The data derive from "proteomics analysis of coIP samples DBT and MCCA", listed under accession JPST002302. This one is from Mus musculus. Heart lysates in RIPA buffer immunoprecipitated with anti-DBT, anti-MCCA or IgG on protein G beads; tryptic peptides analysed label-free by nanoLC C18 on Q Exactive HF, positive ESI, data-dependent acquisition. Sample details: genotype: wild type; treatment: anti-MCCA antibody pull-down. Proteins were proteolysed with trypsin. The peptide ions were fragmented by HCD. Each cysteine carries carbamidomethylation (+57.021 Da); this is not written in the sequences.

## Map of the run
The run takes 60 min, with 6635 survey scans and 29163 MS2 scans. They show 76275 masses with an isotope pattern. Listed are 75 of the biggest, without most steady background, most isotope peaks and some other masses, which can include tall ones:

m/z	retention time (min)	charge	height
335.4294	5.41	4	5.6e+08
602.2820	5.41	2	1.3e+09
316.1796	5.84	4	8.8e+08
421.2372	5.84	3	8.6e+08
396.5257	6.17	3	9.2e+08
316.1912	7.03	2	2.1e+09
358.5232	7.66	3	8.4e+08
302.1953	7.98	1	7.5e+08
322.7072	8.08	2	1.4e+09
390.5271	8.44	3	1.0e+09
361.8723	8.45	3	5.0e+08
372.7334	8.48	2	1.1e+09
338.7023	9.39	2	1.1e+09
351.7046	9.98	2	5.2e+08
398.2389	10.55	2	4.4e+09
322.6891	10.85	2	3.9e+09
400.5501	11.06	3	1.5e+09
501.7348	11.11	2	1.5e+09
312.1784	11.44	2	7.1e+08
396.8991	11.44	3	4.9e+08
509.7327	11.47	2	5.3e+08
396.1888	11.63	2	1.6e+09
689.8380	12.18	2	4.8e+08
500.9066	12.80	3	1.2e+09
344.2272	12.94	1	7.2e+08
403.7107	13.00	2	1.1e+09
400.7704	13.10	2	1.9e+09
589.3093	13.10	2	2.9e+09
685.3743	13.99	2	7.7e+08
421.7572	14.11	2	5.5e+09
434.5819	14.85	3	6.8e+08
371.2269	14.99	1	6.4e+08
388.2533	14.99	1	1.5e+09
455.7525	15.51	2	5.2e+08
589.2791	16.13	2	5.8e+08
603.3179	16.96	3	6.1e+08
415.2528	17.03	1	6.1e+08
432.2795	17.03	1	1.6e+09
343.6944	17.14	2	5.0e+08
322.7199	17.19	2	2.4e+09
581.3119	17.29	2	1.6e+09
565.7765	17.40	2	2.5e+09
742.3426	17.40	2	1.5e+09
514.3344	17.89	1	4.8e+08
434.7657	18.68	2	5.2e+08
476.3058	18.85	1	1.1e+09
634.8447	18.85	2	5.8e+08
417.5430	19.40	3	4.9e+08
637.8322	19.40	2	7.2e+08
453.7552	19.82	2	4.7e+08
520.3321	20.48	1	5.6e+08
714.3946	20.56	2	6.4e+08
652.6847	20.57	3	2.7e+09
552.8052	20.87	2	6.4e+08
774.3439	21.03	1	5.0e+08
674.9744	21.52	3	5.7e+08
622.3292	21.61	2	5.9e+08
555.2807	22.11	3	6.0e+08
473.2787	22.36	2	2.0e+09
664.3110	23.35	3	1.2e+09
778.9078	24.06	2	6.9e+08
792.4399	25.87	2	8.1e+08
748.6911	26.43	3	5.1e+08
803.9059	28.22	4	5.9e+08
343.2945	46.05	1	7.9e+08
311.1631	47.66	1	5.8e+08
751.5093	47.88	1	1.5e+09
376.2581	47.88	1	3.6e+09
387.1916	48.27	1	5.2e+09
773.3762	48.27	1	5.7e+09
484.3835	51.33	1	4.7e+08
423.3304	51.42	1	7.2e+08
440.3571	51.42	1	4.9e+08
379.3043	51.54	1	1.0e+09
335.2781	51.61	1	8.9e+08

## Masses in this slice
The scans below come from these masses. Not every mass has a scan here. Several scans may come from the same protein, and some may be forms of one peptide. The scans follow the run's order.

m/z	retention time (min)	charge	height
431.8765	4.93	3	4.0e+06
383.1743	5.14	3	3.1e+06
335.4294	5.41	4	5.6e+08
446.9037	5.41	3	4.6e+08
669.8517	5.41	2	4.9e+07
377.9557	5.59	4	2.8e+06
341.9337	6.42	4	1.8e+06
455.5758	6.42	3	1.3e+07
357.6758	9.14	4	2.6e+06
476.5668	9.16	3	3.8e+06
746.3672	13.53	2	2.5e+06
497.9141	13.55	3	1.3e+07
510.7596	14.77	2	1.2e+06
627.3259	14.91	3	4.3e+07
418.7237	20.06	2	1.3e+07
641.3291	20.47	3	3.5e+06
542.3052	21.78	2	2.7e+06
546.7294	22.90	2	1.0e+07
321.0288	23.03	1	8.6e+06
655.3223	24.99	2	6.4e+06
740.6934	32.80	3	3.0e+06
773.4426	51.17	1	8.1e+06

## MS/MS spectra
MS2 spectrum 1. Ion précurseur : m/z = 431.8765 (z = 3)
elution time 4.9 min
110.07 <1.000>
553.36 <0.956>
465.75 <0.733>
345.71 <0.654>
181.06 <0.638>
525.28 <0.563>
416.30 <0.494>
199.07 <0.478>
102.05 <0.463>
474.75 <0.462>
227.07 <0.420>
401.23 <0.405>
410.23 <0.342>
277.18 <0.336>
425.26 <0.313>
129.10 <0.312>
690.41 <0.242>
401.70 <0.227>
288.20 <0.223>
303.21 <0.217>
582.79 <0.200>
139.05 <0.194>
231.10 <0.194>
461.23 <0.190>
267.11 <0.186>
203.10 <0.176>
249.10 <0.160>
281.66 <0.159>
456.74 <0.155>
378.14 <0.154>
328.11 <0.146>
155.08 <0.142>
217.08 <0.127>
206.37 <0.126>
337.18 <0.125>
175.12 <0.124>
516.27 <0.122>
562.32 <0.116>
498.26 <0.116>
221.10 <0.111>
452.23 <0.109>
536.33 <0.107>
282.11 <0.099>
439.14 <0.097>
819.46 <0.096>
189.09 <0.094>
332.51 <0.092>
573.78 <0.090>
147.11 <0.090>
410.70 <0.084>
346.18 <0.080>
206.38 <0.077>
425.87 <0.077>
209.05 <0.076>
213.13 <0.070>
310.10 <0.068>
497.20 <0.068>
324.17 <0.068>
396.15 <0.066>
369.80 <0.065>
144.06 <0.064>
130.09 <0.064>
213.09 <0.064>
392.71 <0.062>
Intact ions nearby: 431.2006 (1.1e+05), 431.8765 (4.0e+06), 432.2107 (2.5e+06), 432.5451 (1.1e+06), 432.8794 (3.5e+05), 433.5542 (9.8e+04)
Match: unknown

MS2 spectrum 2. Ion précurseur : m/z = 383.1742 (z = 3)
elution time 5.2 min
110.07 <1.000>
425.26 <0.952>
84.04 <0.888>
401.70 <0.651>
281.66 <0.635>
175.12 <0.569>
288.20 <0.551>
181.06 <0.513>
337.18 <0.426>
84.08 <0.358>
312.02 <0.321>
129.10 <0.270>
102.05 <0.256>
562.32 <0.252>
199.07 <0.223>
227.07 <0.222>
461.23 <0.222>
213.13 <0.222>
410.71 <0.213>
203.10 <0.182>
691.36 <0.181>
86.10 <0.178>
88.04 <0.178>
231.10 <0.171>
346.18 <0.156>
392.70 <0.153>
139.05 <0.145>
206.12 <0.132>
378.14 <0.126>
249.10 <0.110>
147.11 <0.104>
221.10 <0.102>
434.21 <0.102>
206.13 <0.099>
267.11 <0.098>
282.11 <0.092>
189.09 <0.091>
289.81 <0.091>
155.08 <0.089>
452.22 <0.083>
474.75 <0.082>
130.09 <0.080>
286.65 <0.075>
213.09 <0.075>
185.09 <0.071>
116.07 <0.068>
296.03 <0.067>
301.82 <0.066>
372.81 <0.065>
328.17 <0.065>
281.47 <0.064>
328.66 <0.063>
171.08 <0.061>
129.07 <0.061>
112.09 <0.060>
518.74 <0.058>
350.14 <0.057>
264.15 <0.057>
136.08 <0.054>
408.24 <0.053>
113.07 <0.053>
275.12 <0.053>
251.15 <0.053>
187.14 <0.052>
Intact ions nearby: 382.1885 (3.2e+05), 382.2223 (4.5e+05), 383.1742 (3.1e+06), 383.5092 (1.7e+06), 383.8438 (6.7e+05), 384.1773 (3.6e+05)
Match: E(-18.01)DTEEHHLR (70%) / ED(-18.01)TEEHHLR (10%) / EDT(-18.01)EEHHLR (5%) / something unlisted (15%)
The site of the modification is ambiguous.
Peak identities, taking the likeliest candidate: a1 84.04, Imm-L/I 86.10, Imm-D 88.04, Imm-E 102.05, Imm-H 110.07, Imm-R-NH3 112.09, y1 175.12, a2 199.07, int(TE-CO) 203.10, int(TE-H2O) 213.09, y3^2 213.13, b2 227.07, int(TE) 231.10, int(EH-H2O) 249.10, int(HL) 251.15, int(EH) 267.11, int(HH) 275.12, y4^2 281.66, y2 288.20, y5-H2O^2 337.18, y5^2 346.18, y6-H2O^2 401.70, y3-NH3 408.24, y6^2 410.71, y3 425.26, y7-H2O^2 452.22, y7^2 461.23, y8^2 518.74, y4 562.32, y5 691.36

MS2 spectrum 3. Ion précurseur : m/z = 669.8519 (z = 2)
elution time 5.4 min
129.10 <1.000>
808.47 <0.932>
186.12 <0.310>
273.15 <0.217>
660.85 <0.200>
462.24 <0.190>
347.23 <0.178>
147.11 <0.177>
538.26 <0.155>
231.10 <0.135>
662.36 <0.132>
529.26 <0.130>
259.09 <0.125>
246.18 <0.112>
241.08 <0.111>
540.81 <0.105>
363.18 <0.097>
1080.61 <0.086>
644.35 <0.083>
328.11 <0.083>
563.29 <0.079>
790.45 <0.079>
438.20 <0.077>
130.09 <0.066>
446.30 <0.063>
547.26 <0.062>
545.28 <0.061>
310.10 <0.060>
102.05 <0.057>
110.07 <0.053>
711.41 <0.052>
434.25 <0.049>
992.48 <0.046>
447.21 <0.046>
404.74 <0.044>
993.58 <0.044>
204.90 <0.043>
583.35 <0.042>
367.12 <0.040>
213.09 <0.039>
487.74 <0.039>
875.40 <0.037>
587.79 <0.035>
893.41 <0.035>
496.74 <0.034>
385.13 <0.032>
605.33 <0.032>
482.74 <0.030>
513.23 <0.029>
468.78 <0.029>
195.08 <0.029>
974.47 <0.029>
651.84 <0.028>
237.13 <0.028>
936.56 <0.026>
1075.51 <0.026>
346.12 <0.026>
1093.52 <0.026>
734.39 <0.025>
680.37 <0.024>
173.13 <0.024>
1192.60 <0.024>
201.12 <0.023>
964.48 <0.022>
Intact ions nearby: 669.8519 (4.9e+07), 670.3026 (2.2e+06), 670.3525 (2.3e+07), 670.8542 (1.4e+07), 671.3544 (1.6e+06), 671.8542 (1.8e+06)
Match: EESGKPGAHVTVK (99%)
Peak identities: a1 102.05, Imm-H 110.07, y1-H2O 129.10, y1-NH3 130.09, y1 147.11, int(VT-CO) 173.13, int(GK) 186.12, int(VT) 201.12, a2 231.10, int(HV) 237.13, b2-H2O 241.08, y2 246.18, b2 259.09, int(SGK) 273.15, b3-H2O 328.11, b3 346.12, y3 347.23, int(PGAH) 363.18, b4-H2O 385.13, y8^2 404.74, b9-H2O^2 438.20, y4 446.30, b9^2 447.21, int(PGAHV) 462.24, y9^2 468.78, b10-H2O^2 487.74, b10^2 496.74, b5-H2O 513.23, b11-H2O^2 538.26, y11^2 540.81, b11^2 547.26, int(PGAHVT) 563.29, y5 583.35, b12-H2O^2 587.79, y12^2 605.33, parent-H2O^2 660.85, y7 711.41, y8-H2O 790.45, y8 808.47, b9-H2O 875.40, b9 893.41, y9 936.56, a10 964.48, b10-H2O 974.47, b10 992.48, y10 993.58, b11-H2O 1075.51, y11 1080.61, b11 1093.52, b12 1192.60

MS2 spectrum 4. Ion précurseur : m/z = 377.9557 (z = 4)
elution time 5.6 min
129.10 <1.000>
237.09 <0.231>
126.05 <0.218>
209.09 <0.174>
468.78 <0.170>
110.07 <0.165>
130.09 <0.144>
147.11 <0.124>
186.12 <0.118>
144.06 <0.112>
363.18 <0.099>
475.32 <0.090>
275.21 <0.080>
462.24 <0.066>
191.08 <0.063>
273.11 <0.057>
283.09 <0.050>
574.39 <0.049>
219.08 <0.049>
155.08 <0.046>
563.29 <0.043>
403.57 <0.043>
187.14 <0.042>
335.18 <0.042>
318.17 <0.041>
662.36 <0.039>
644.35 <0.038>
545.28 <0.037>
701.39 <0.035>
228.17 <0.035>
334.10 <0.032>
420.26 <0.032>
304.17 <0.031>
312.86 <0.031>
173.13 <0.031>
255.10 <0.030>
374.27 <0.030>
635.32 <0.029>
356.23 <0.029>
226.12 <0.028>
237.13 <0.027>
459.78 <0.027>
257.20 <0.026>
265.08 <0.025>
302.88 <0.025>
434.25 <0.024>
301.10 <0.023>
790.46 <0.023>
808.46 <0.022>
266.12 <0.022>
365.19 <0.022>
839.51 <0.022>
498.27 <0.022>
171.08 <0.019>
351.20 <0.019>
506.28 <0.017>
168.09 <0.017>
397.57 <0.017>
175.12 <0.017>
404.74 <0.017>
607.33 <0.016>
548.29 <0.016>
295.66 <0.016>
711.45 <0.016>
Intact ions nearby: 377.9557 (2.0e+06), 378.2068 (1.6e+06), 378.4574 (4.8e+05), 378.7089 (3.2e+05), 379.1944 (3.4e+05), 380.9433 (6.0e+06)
Match: (+42.01)-EESGKPGAHVTVKK (80%) / something unlisted (20%)
Peak identities: Imm-H 110.07, y1-H2O 129.10, y1-NH3 130.09, a1 144.06, y1 147.11, int(PGA) 226.12, y2-H2O 257.20, int(GAH) 266.12, a2 273.11, y2 275.21, b2-H2O 283.09, b2 301.10, y9^3 312.86, y6^2 356.23, int(PGAH) 363.18, int(GAHV) 365.19, y3 374.27, y12^3 403.57, y8^2 420.26, y9-H2O^2 459.78, int(PGAHV) 462.24, y9^2 468.78, y4 475.32, int(PGAHVT) 563.29, y5 574.39, y6 711.45, y8 839.51

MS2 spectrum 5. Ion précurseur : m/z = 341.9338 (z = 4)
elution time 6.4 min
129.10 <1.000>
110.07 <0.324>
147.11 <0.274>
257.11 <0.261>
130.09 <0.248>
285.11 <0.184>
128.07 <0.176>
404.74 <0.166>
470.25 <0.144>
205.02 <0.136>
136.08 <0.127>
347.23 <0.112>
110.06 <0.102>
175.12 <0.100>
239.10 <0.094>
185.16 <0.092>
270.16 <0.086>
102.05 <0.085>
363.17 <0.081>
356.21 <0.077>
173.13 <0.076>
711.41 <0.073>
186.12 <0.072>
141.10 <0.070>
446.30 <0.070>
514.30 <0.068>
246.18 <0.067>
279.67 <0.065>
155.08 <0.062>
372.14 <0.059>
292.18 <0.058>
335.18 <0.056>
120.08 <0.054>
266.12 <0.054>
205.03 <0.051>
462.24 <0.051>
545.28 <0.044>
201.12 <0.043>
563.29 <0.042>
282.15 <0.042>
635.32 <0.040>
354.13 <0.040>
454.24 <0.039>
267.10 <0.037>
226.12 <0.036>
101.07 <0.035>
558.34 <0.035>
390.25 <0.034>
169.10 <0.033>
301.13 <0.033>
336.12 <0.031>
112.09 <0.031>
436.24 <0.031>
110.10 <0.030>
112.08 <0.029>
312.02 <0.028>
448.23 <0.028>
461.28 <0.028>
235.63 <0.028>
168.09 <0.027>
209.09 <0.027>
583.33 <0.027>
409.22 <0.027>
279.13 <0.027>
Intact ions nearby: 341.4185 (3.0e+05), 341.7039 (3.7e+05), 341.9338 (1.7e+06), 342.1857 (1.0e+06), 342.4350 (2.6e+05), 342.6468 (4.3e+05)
Against scan 3, this peptide measures about 26.02 Da heavier. Recurring here: scan 3's y1, y2, y3, y4, y7 and y8^2. Moved by the same mass: scan 3's b2 to 285.11, b3 to 372.14.
Match: (+26.02)-EESGKPGAHVTVK (85%) / something unlisted (15%)
Peak identities: Imm-E 102.05, Imm-H 110.07, a1 128.07, y1-H2O 129.10, y1-NH3 130.09, y1 147.11, int(PG) 155.08, int(VT-CO) 173.13, int(GK) 186.12, int(VT) 201.12, int(PGA) 226.12, y2 246.18, a2 257.11, int(GAH) 266.12, b2-H2O 267.10, y8^3 270.16, b5^2 279.13, b2 285.11, y5^2 292.18, y3 347.23, b3-H2O 354.13, y7^2 356.21, int(PGAH) 363.17, b3 372.14, y8^2 404.74, int(AHVT) 409.22, y4 446.30, int(PGAHV) 462.24, int(PGAHVT) 563.29, y7 711.41

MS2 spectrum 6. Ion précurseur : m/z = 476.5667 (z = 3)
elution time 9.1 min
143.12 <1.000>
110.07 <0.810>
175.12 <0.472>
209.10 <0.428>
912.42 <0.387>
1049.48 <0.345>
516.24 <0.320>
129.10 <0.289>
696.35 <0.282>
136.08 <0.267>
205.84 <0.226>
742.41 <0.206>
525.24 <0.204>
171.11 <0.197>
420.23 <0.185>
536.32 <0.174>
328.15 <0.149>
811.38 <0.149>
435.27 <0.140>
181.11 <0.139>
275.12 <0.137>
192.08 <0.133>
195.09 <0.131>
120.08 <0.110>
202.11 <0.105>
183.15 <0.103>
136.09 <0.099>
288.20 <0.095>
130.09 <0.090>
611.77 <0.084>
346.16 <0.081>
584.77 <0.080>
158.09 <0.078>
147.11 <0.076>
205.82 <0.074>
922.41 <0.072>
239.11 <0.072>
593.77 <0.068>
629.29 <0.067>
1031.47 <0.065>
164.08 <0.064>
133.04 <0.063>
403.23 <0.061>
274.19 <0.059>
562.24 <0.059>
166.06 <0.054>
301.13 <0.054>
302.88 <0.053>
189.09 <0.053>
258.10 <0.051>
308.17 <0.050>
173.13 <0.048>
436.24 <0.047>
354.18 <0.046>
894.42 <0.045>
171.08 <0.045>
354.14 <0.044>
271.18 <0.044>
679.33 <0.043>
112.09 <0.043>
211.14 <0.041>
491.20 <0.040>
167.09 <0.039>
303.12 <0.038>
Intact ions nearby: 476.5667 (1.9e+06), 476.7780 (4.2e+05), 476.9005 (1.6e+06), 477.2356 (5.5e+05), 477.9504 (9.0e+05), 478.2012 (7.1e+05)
Match: AVAHHTDCTFIR (99%)
Peak identities: Imm-H 110.07, Imm-R-NH3 112.09, Imm-F 120.08, Imm-C(cam) 133.04, a2 143.12, y1-NH3 158.09, b2 171.11, y1 175.12, int(AH-CO) 181.11, int(AH) 209.10, int(HT) 239.11, y2-NH3 271.18, int(HH) 275.12, y2 288.20, int(VAH) 308.17, int(AHH) 346.16, int(HTD) 354.14, y3 435.27, int(HHTD) 491.20, y8-H2O^2 516.24, y8^2 525.24, y4 536.32, y9-H2O^2 584.77, y9^2 593.77, y10^2 629.29, y5-NH3 679.33, y5 696.35, y6 811.38, y7-H2O 894.42, y7 912.42, y8-H2O 1031.47, y8 1049.48

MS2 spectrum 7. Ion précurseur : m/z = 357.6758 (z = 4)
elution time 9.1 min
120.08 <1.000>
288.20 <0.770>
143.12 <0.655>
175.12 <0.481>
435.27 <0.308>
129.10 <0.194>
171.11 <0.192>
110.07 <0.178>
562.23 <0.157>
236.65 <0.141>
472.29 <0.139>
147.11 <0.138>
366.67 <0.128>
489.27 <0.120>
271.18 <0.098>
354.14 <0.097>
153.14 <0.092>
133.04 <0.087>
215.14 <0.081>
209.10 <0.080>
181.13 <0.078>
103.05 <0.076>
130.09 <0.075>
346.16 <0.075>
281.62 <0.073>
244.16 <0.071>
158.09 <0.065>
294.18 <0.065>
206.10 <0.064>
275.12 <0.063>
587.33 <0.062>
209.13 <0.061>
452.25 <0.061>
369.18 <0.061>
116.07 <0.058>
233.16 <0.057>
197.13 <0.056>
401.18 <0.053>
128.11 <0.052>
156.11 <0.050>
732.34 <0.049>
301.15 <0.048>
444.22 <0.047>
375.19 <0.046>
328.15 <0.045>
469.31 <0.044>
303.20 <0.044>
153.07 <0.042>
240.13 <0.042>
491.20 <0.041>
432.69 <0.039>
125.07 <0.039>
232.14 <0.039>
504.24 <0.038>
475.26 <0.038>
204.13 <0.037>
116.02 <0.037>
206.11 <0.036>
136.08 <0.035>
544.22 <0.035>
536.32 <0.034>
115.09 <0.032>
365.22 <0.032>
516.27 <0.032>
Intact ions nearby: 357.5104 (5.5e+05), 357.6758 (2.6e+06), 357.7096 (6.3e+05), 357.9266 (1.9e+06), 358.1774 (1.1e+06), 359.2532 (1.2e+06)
Same neutral mass as scan 6, at another charge and at about the same time. The peaks in common include that scan's b2, y1, y2, y3 and y4.
Match: AVAHHTDCTFIR (99%)
Peak identities: Imm-H 110.07, Imm-F 120.08, Imm-C(cam) 133.04, a2 143.12, y1-NH3 158.09, b2 171.11, y1 175.12, int(AH) 209.10, y2-NH3 271.18, int(HH) 275.12, y2 288.20, int(AHH) 346.16, int(HTD) 354.14, b7^2 366.67, y3 435.27, int(HHTD) 491.20, b5 516.27, y4 536.32, b7 732.34

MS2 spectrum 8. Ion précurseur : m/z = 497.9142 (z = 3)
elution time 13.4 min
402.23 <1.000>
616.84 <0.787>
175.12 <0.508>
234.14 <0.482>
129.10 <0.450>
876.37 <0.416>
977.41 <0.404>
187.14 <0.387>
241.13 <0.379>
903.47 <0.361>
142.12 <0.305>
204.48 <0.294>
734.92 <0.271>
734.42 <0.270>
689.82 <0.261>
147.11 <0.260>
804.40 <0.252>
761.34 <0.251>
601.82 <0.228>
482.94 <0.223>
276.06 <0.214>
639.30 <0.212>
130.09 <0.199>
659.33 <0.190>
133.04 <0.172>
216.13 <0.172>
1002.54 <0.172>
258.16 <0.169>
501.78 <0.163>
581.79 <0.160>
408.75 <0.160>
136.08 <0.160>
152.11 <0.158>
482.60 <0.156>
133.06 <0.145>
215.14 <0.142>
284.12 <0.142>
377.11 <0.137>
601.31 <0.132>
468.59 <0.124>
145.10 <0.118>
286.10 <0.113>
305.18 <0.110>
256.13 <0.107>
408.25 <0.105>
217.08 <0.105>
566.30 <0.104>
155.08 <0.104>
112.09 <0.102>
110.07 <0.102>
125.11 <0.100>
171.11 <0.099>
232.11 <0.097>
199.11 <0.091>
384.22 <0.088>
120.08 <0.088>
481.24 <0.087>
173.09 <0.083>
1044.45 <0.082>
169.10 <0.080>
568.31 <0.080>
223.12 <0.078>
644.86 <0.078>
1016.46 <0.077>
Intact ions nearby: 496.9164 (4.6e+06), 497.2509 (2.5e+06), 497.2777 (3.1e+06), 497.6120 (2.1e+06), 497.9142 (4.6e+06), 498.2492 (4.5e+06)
Match: LTDCVVMRDPASK (99%)
Peak identities: Imm-R-NH3 112.09, y1-H2O 129.10, y1-NH3 130.09, Imm-C(cam) 133.04, y1 147.11, a2 187.14, b2 215.14, y2-H2O 216.13, y2 234.14, int(PAS) 256.13, int(DPA) 284.12, y3 305.18, int(TDC) 377.11, y4-H2O 384.22, y4 402.23, y9^2 501.78, y10^2 581.79, y11^2 639.30, y12^2 689.82, y7 804.40, y8 903.47, y9 1002.54

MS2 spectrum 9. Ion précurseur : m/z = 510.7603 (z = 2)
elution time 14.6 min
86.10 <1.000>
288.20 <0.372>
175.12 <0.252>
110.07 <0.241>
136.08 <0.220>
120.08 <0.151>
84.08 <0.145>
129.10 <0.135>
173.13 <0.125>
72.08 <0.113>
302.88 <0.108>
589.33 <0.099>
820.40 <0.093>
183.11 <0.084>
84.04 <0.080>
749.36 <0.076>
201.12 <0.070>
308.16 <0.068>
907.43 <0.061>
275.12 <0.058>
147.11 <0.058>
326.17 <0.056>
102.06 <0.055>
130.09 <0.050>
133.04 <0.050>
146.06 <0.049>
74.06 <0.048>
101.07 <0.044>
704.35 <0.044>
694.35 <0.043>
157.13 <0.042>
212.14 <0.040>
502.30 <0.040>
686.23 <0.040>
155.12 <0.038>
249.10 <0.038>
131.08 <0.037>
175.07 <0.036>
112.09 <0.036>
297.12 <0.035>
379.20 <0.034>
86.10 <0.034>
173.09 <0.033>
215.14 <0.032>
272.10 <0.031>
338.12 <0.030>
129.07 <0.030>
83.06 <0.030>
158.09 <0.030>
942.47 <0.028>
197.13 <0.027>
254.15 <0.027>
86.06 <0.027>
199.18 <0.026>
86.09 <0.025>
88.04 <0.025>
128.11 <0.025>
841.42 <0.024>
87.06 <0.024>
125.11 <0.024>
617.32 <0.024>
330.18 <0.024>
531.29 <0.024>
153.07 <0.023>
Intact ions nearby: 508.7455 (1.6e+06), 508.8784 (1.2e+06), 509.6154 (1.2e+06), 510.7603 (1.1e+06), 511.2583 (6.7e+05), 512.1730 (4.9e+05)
Match: LSACSVDIR (99%)
Peak identities: Imm-V 72.08, Imm-L/I 86.10, Imm-D 88.04, Imm-R-NH3 112.09, Imm-C(cam) 133.04, y1-NH3 158.09, a2 173.13, y1 175.12, b2-H2O 183.11, b2 201.12, b3-H2O 254.15, y2 288.20, y4 502.30, y5 589.33, y6 749.36, y7 820.40, y8 907.43

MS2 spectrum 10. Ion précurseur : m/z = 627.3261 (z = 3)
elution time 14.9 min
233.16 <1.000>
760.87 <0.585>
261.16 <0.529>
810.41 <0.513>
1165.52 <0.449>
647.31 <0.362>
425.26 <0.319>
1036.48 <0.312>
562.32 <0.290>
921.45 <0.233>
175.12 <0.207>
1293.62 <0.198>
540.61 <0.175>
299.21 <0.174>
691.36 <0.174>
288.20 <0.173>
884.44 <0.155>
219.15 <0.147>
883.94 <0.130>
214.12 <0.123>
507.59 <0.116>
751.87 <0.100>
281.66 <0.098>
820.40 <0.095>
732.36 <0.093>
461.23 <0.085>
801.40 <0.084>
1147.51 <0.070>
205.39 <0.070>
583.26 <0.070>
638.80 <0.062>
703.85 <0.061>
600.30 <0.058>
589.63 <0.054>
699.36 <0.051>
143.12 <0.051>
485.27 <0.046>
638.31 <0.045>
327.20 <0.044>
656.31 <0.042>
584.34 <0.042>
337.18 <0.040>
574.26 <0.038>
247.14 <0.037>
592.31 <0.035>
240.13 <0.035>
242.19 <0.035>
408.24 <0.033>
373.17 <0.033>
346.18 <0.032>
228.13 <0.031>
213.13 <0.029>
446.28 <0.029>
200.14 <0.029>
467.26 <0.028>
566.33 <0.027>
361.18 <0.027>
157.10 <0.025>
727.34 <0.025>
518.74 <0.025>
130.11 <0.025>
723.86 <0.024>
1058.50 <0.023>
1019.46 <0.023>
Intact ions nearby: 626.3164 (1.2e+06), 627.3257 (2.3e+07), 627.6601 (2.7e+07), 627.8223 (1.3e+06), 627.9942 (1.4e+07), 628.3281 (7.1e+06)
Match: IFVGGIKEDTEEHHLR (50%) / LFVGGIKEDTEEHHLR (50%)
Leucine and isoleucine cannot be told apart here.
Peak identities, taking the likeliest candidate: int(VG) 157.10, y1 175.12, y3^2 213.13, int(VGG) 214.12, int(FV-CO) 219.15, int(GGI) 228.13, a2 233.16, int(IK) 242.19, int(FV) 247.14, b2 261.16, y4^2 281.66, y2 288.20, int(GIK) 299.21, int(VGGI) 327.20, y5-H2O^2 337.18, y5^2 346.18, int(FVGG) 361.18, int(KED) 373.17, y3-NH3 408.24, y3 425.26, y7^2 461.23, y13^3 507.59, y8^2 518.74, y14^3 540.61, y4 562.32, y9-H2O^2 574.26, y9^2 583.26, y15^3 589.63, y10-H2O^2 638.31, y10-NH3^2 638.80, y10^2 647.31, y5 691.36, y11^2 703.85, y12^2 732.36, y13-H2O^2 751.87, y13^2 760.87, y14-H2O^2 801.40, y14^2 810.41, y6 820.40, y15^2 883.94, y15^2 iso1 884.44, y7 921.45, y8-NH3 1019.46, y8 1036.48, y9-H2O 1147.51, y9 1165.52, y10 1293.62

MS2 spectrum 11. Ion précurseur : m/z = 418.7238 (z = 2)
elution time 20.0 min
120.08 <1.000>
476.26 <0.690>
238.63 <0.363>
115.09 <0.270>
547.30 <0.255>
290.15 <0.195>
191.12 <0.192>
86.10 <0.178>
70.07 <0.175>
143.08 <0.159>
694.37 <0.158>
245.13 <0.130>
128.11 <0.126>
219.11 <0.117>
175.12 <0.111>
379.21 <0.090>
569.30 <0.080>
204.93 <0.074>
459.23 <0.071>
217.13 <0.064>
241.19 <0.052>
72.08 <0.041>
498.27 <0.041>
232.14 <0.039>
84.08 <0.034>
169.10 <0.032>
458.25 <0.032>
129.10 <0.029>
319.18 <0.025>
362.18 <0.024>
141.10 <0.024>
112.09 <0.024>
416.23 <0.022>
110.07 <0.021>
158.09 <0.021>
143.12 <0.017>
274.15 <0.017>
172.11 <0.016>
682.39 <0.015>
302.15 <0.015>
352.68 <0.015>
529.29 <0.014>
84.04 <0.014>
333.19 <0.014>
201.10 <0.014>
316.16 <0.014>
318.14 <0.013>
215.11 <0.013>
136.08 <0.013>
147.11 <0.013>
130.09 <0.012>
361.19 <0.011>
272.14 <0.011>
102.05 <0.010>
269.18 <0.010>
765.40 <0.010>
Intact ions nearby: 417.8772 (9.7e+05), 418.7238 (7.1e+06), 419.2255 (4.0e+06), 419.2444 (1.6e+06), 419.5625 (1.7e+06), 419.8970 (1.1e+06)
Match: AAFAPFGR (99%)
Peak identities: Imm-P 70.07, Imm-R-NH3 112.09, a2 115.09, Imm-F 120.08, int(AP-CO) 141.10, b2 143.08, y1-NH3 158.09, int(AP) 169.10, y1 175.12, int(AF-CO) 191.12, y2-NH3 215.11, int(PF-CO) 217.13, int(AF) 219.11, y2 232.14, y4^2 238.63, int(PF) 245.13, b3-H2O 272.14, y5^2 274.15, b3 290.15, int(PFG) 302.15, int(FAP) 316.16, a4 333.19, b4 361.19, y3-NH3 362.18, y3 379.21, y4-H2O 458.25, y4-NH3 459.23, y4 476.26, y5 547.30, y6 694.37, y7 765.40

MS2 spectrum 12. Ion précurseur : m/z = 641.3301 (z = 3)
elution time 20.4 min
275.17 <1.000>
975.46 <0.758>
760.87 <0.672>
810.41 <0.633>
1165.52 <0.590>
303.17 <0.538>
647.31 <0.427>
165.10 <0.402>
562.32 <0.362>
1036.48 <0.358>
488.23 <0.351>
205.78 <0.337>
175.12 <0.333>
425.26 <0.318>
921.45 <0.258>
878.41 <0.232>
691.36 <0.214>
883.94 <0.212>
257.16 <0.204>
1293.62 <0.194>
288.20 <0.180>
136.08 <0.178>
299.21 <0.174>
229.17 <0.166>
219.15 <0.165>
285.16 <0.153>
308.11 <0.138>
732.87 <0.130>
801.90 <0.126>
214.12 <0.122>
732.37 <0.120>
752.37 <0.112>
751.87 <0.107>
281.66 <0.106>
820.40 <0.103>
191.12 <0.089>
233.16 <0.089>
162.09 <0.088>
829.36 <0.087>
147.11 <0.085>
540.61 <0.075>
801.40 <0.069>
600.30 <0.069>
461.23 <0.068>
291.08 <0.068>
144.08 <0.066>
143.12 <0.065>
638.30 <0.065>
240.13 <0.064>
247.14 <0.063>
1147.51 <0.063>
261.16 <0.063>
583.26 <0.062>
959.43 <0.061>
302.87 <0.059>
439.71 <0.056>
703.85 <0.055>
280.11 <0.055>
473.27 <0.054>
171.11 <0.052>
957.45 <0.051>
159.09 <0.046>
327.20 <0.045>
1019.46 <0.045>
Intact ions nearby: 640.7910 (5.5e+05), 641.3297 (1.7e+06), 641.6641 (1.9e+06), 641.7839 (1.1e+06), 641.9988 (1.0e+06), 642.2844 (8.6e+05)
Match: (+42.01)-IFVGGIKEDTEEHHLR (40%) / (+42.01)-LFVGGIKEDTEEHHLR (40%) / something unlisted (20%)
Leucine and isoleucine cannot be told apart here.
Peak identities, taking the likeliest candidate: int(GI-CO) 143.12, int(GI) 171.11, y1 175.12, int(VGG) 214.12, int(FV-CO) 219.15, int(FV) 247.14, a2 275.17, y4^2 281.66, b2-H2O 285.16, y2 288.20, int(GIK) 299.21, b2 303.17, int(VGGI) 327.20, y3 425.26, y7^2 461.23, y14^3 540.61, y4 562.32, y9^2 583.26, y10-H2O^2 638.30, y10^2 647.31, y5 691.36, y11^2 703.85, y12^2 732.37, y12^2 iso1 732.87, y13-H2O^2 751.87, y13-H2O^2 iso1 752.37, y13^2 760.87, y14-H2O^2 801.40, y14-H2O^2 iso1 801.90, y14^2 810.41, y6 820.40, y15^2 883.94, y7 921.45, y8-NH3 1019.46, y8 1036.48, y9-H2O 1147.51, y9 1165.52, y10 1293.62

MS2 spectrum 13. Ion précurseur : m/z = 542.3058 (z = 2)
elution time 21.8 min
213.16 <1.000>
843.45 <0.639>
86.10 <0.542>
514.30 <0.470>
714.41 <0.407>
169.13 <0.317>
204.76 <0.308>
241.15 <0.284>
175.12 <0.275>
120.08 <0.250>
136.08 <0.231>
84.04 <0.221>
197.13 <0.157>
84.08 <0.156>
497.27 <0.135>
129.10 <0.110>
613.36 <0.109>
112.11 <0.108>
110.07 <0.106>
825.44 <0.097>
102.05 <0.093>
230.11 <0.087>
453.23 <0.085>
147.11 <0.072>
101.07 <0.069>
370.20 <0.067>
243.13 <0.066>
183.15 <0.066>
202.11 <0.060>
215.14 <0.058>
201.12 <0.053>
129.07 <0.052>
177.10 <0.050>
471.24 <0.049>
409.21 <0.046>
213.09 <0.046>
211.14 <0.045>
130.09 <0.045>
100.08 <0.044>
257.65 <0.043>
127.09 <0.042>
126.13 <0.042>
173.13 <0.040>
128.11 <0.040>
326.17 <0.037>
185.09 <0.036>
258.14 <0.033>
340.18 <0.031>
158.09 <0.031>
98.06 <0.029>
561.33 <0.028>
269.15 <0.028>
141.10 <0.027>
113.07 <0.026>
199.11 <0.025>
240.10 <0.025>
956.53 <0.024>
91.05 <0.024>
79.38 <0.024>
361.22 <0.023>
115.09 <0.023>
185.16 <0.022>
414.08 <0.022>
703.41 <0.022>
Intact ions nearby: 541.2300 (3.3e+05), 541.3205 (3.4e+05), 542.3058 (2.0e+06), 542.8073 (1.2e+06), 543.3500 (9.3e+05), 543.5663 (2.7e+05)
Match: (+26.02)-TLETVPLER (85%) / something unlisted (15%)
Peak identities: Imm-E-H2O 84.04, Imm-L/I 86.10, a1 100.08, Imm-E 102.05, y1-NH3 158.09, int(VP-CO) 169.13, int(TV-CO) 173.13, y1 175.12, int(PL-CO) 183.15, int(VP) 197.13, int(TV) 201.12, int(PL) 211.14, a2 213.16, int(LE-CO) 215.14, b2 241.15, int(LE) 243.13, y4^2 257.65, int(PLE) 340.18, b3 370.20, b4-H2O 453.23, b4 471.24, y4-NH3 497.27, y4 514.30, y5 613.36, y6 714.41, y7-H2O 825.44, y7 843.45, y8 956.53

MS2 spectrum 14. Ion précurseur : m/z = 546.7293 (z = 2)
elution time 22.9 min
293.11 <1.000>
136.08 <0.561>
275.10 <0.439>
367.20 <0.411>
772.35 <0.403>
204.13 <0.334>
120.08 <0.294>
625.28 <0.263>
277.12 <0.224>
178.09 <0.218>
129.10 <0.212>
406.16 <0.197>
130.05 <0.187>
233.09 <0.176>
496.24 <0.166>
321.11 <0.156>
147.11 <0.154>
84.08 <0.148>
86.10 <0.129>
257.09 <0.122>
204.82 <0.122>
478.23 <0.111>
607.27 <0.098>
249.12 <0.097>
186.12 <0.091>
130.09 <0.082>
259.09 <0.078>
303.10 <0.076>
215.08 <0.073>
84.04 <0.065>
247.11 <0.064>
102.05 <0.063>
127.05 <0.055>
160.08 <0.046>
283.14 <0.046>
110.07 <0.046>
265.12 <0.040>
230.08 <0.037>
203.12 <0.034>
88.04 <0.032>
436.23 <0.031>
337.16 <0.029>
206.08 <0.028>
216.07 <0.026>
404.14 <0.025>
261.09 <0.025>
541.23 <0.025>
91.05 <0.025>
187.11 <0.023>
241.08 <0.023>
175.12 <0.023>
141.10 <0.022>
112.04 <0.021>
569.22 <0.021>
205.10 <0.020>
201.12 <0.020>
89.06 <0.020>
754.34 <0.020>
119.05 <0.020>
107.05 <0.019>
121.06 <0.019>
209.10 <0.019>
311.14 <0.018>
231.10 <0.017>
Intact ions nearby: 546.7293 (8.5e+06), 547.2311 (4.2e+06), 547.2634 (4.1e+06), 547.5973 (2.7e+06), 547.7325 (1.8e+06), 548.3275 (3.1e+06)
Match: (+42.01)-DYFEEYGK (80%) / something unlisted (20%)
Peak identities: Imm-E-H2O 84.04, Imm-K-NH3 84.08, Imm-D 88.04, Imm-E 102.05, Imm-F 120.08, y1-H2O 129.10, a1 130.05, y1-NH3 130.09, Imm-Y 136.08, y1 147.11, y2-H2O 186.12, y2-NH3 187.11, y2 204.13, int(EE-CO) 231.10, int(EE-H2O) 241.08, int(FE-CO) 249.12, int(EE) 259.09, int(FE) 277.12, int(YF-CO) 283.14, a2 293.11, b2-H2O 303.10, int(YF) 311.14, b2 321.11, y3 367.20, int(FEE) 406.16, y4-H2O 478.23, y4 496.24, int(YFEE) 569.22, y5-H2O 607.27, y5 625.28, y6-H2O 754.34, y6 772.35

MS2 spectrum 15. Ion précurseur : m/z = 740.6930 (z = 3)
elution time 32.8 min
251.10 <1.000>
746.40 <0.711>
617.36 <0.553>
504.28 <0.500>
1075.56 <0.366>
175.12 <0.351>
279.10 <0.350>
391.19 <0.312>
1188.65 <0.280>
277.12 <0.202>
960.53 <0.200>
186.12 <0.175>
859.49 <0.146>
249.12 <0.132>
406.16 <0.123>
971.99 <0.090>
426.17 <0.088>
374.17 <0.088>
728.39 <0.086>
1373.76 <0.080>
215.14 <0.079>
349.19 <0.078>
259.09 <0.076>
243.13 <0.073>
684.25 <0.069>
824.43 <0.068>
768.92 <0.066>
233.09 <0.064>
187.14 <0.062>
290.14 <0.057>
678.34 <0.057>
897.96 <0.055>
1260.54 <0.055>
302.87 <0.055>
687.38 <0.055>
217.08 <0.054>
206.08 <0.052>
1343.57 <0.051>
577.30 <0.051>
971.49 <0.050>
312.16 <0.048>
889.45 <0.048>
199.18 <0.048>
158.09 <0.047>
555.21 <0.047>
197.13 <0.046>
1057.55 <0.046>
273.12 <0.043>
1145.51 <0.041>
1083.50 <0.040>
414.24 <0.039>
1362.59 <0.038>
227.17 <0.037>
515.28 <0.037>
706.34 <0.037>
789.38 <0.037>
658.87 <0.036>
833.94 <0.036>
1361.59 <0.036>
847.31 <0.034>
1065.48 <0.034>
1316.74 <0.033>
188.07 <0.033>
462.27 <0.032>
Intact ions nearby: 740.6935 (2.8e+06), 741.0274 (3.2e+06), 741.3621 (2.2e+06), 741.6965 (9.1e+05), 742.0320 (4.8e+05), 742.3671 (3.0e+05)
Match: DYFEEYGKIDTIEIITDR (99%)
Peak identities: y1-NH3 158.09, y1 175.12, int(GK) 186.12, int(TI-CO) 187.14, int(TI-H2O) 197.13, int(II-CO) 199.18, int(TI) 215.14, int(DT) 217.08, int(II) 227.17, int(IE) 243.13, int(FE-CO) 249.12, a2 251.10, int(EE) 259.09, y2-NH3 273.12, int(FE) 277.12, b2 279.10, y2 290.14, int(YGK) 349.19, y3-NH3 374.17, y3 391.19, int(FEE) 406.16, int(GKID) 414.24, b3 426.17, int(YGKI) 462.27, y4 504.28, b4 555.21, y5 617.36, y11^2 658.87, b5 684.25, y12^2 687.38, y6-H2O 728.39, y6 746.40, y13^2 768.92, y14-H2O^2 824.43, b6 847.31, y7 859.49, y15^2 897.96, y8 960.53, y16^2 971.49, y16^2 iso1 971.99, y9-H2O 1057.55, y9 1075.56, b9 1145.51, y10 1188.65, b10 1260.54, y11 1316.74, b11-H2O 1343.57, b11 1361.59, b11 iso1 1362.59, y12 1373.76

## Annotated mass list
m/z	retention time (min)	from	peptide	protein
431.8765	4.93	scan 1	no label	-
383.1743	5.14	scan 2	E(-18.01)DTEEHHLR (site uncertain)	Hnrnpa2b1 (or a close relative)
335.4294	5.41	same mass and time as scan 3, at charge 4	EESGKPGAHVTVK	Hnrnpa2b1
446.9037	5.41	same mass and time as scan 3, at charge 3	EESGKPGAHVTVK	Hnrnpa2b1
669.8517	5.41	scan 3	EESGKPGAHVTVK	Hnrnpa2b1
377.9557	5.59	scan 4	(+42.01)-EESGKPGAHVTVKK (uncertain)	Hnrnpa2b1, if the peptide is right
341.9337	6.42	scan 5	(+26.02)-EESGKPGAHVTVK	Hnrnpa2b1
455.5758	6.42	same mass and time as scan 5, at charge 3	(+26.02)-EESGKPGAHVTVK	Hnrnpa2b1
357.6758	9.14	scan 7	AVAHHTDCTFIR	Psmc5
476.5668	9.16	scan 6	AVAHHTDCTFIR	Psmc5
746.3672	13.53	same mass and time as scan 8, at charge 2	LTDCVVMRDPASK	Hnrnpa2b1
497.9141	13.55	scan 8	LTDCVVMRDPASK	Hnrnpa2b1
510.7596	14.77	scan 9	LSACSVDIR	Mterf2
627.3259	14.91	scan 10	IFVGGIKEDTEEHHLR (I or L uncertain)	Hnrnpa2b1 (or a close relative)
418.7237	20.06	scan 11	AAFAPFGR	Tia1
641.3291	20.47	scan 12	(+42.01)-IFVGGIKEDTEEHHLR (I or L uncertain)	Hnrnpa2b1 (or a close relative)
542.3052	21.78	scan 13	(+26.02)-TLETVPLER	Hnrnpa2b1
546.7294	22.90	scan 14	(+42.01)-DYFEEYGK (uncertain)	Hnrnpa2b1, if the peptide is right
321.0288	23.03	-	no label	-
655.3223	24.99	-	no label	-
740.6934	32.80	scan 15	DYFEEYGKIDTIEIITDR	Hnrnpa2b1
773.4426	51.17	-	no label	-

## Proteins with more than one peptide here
- Scans 2, 3, 5, 8, 10, 12, 13 and 15: 6 peptides of Heterogeneous nuclear ribonucleoproteins A2/B1 (Hnrnpa2b1, O88569). These scans cover residues 4-12, 47-59, 100-112 and 114-147 of its 353 residues. 2 of the peptides could also come from a close relative. Scans 4 and 14 may belong here too.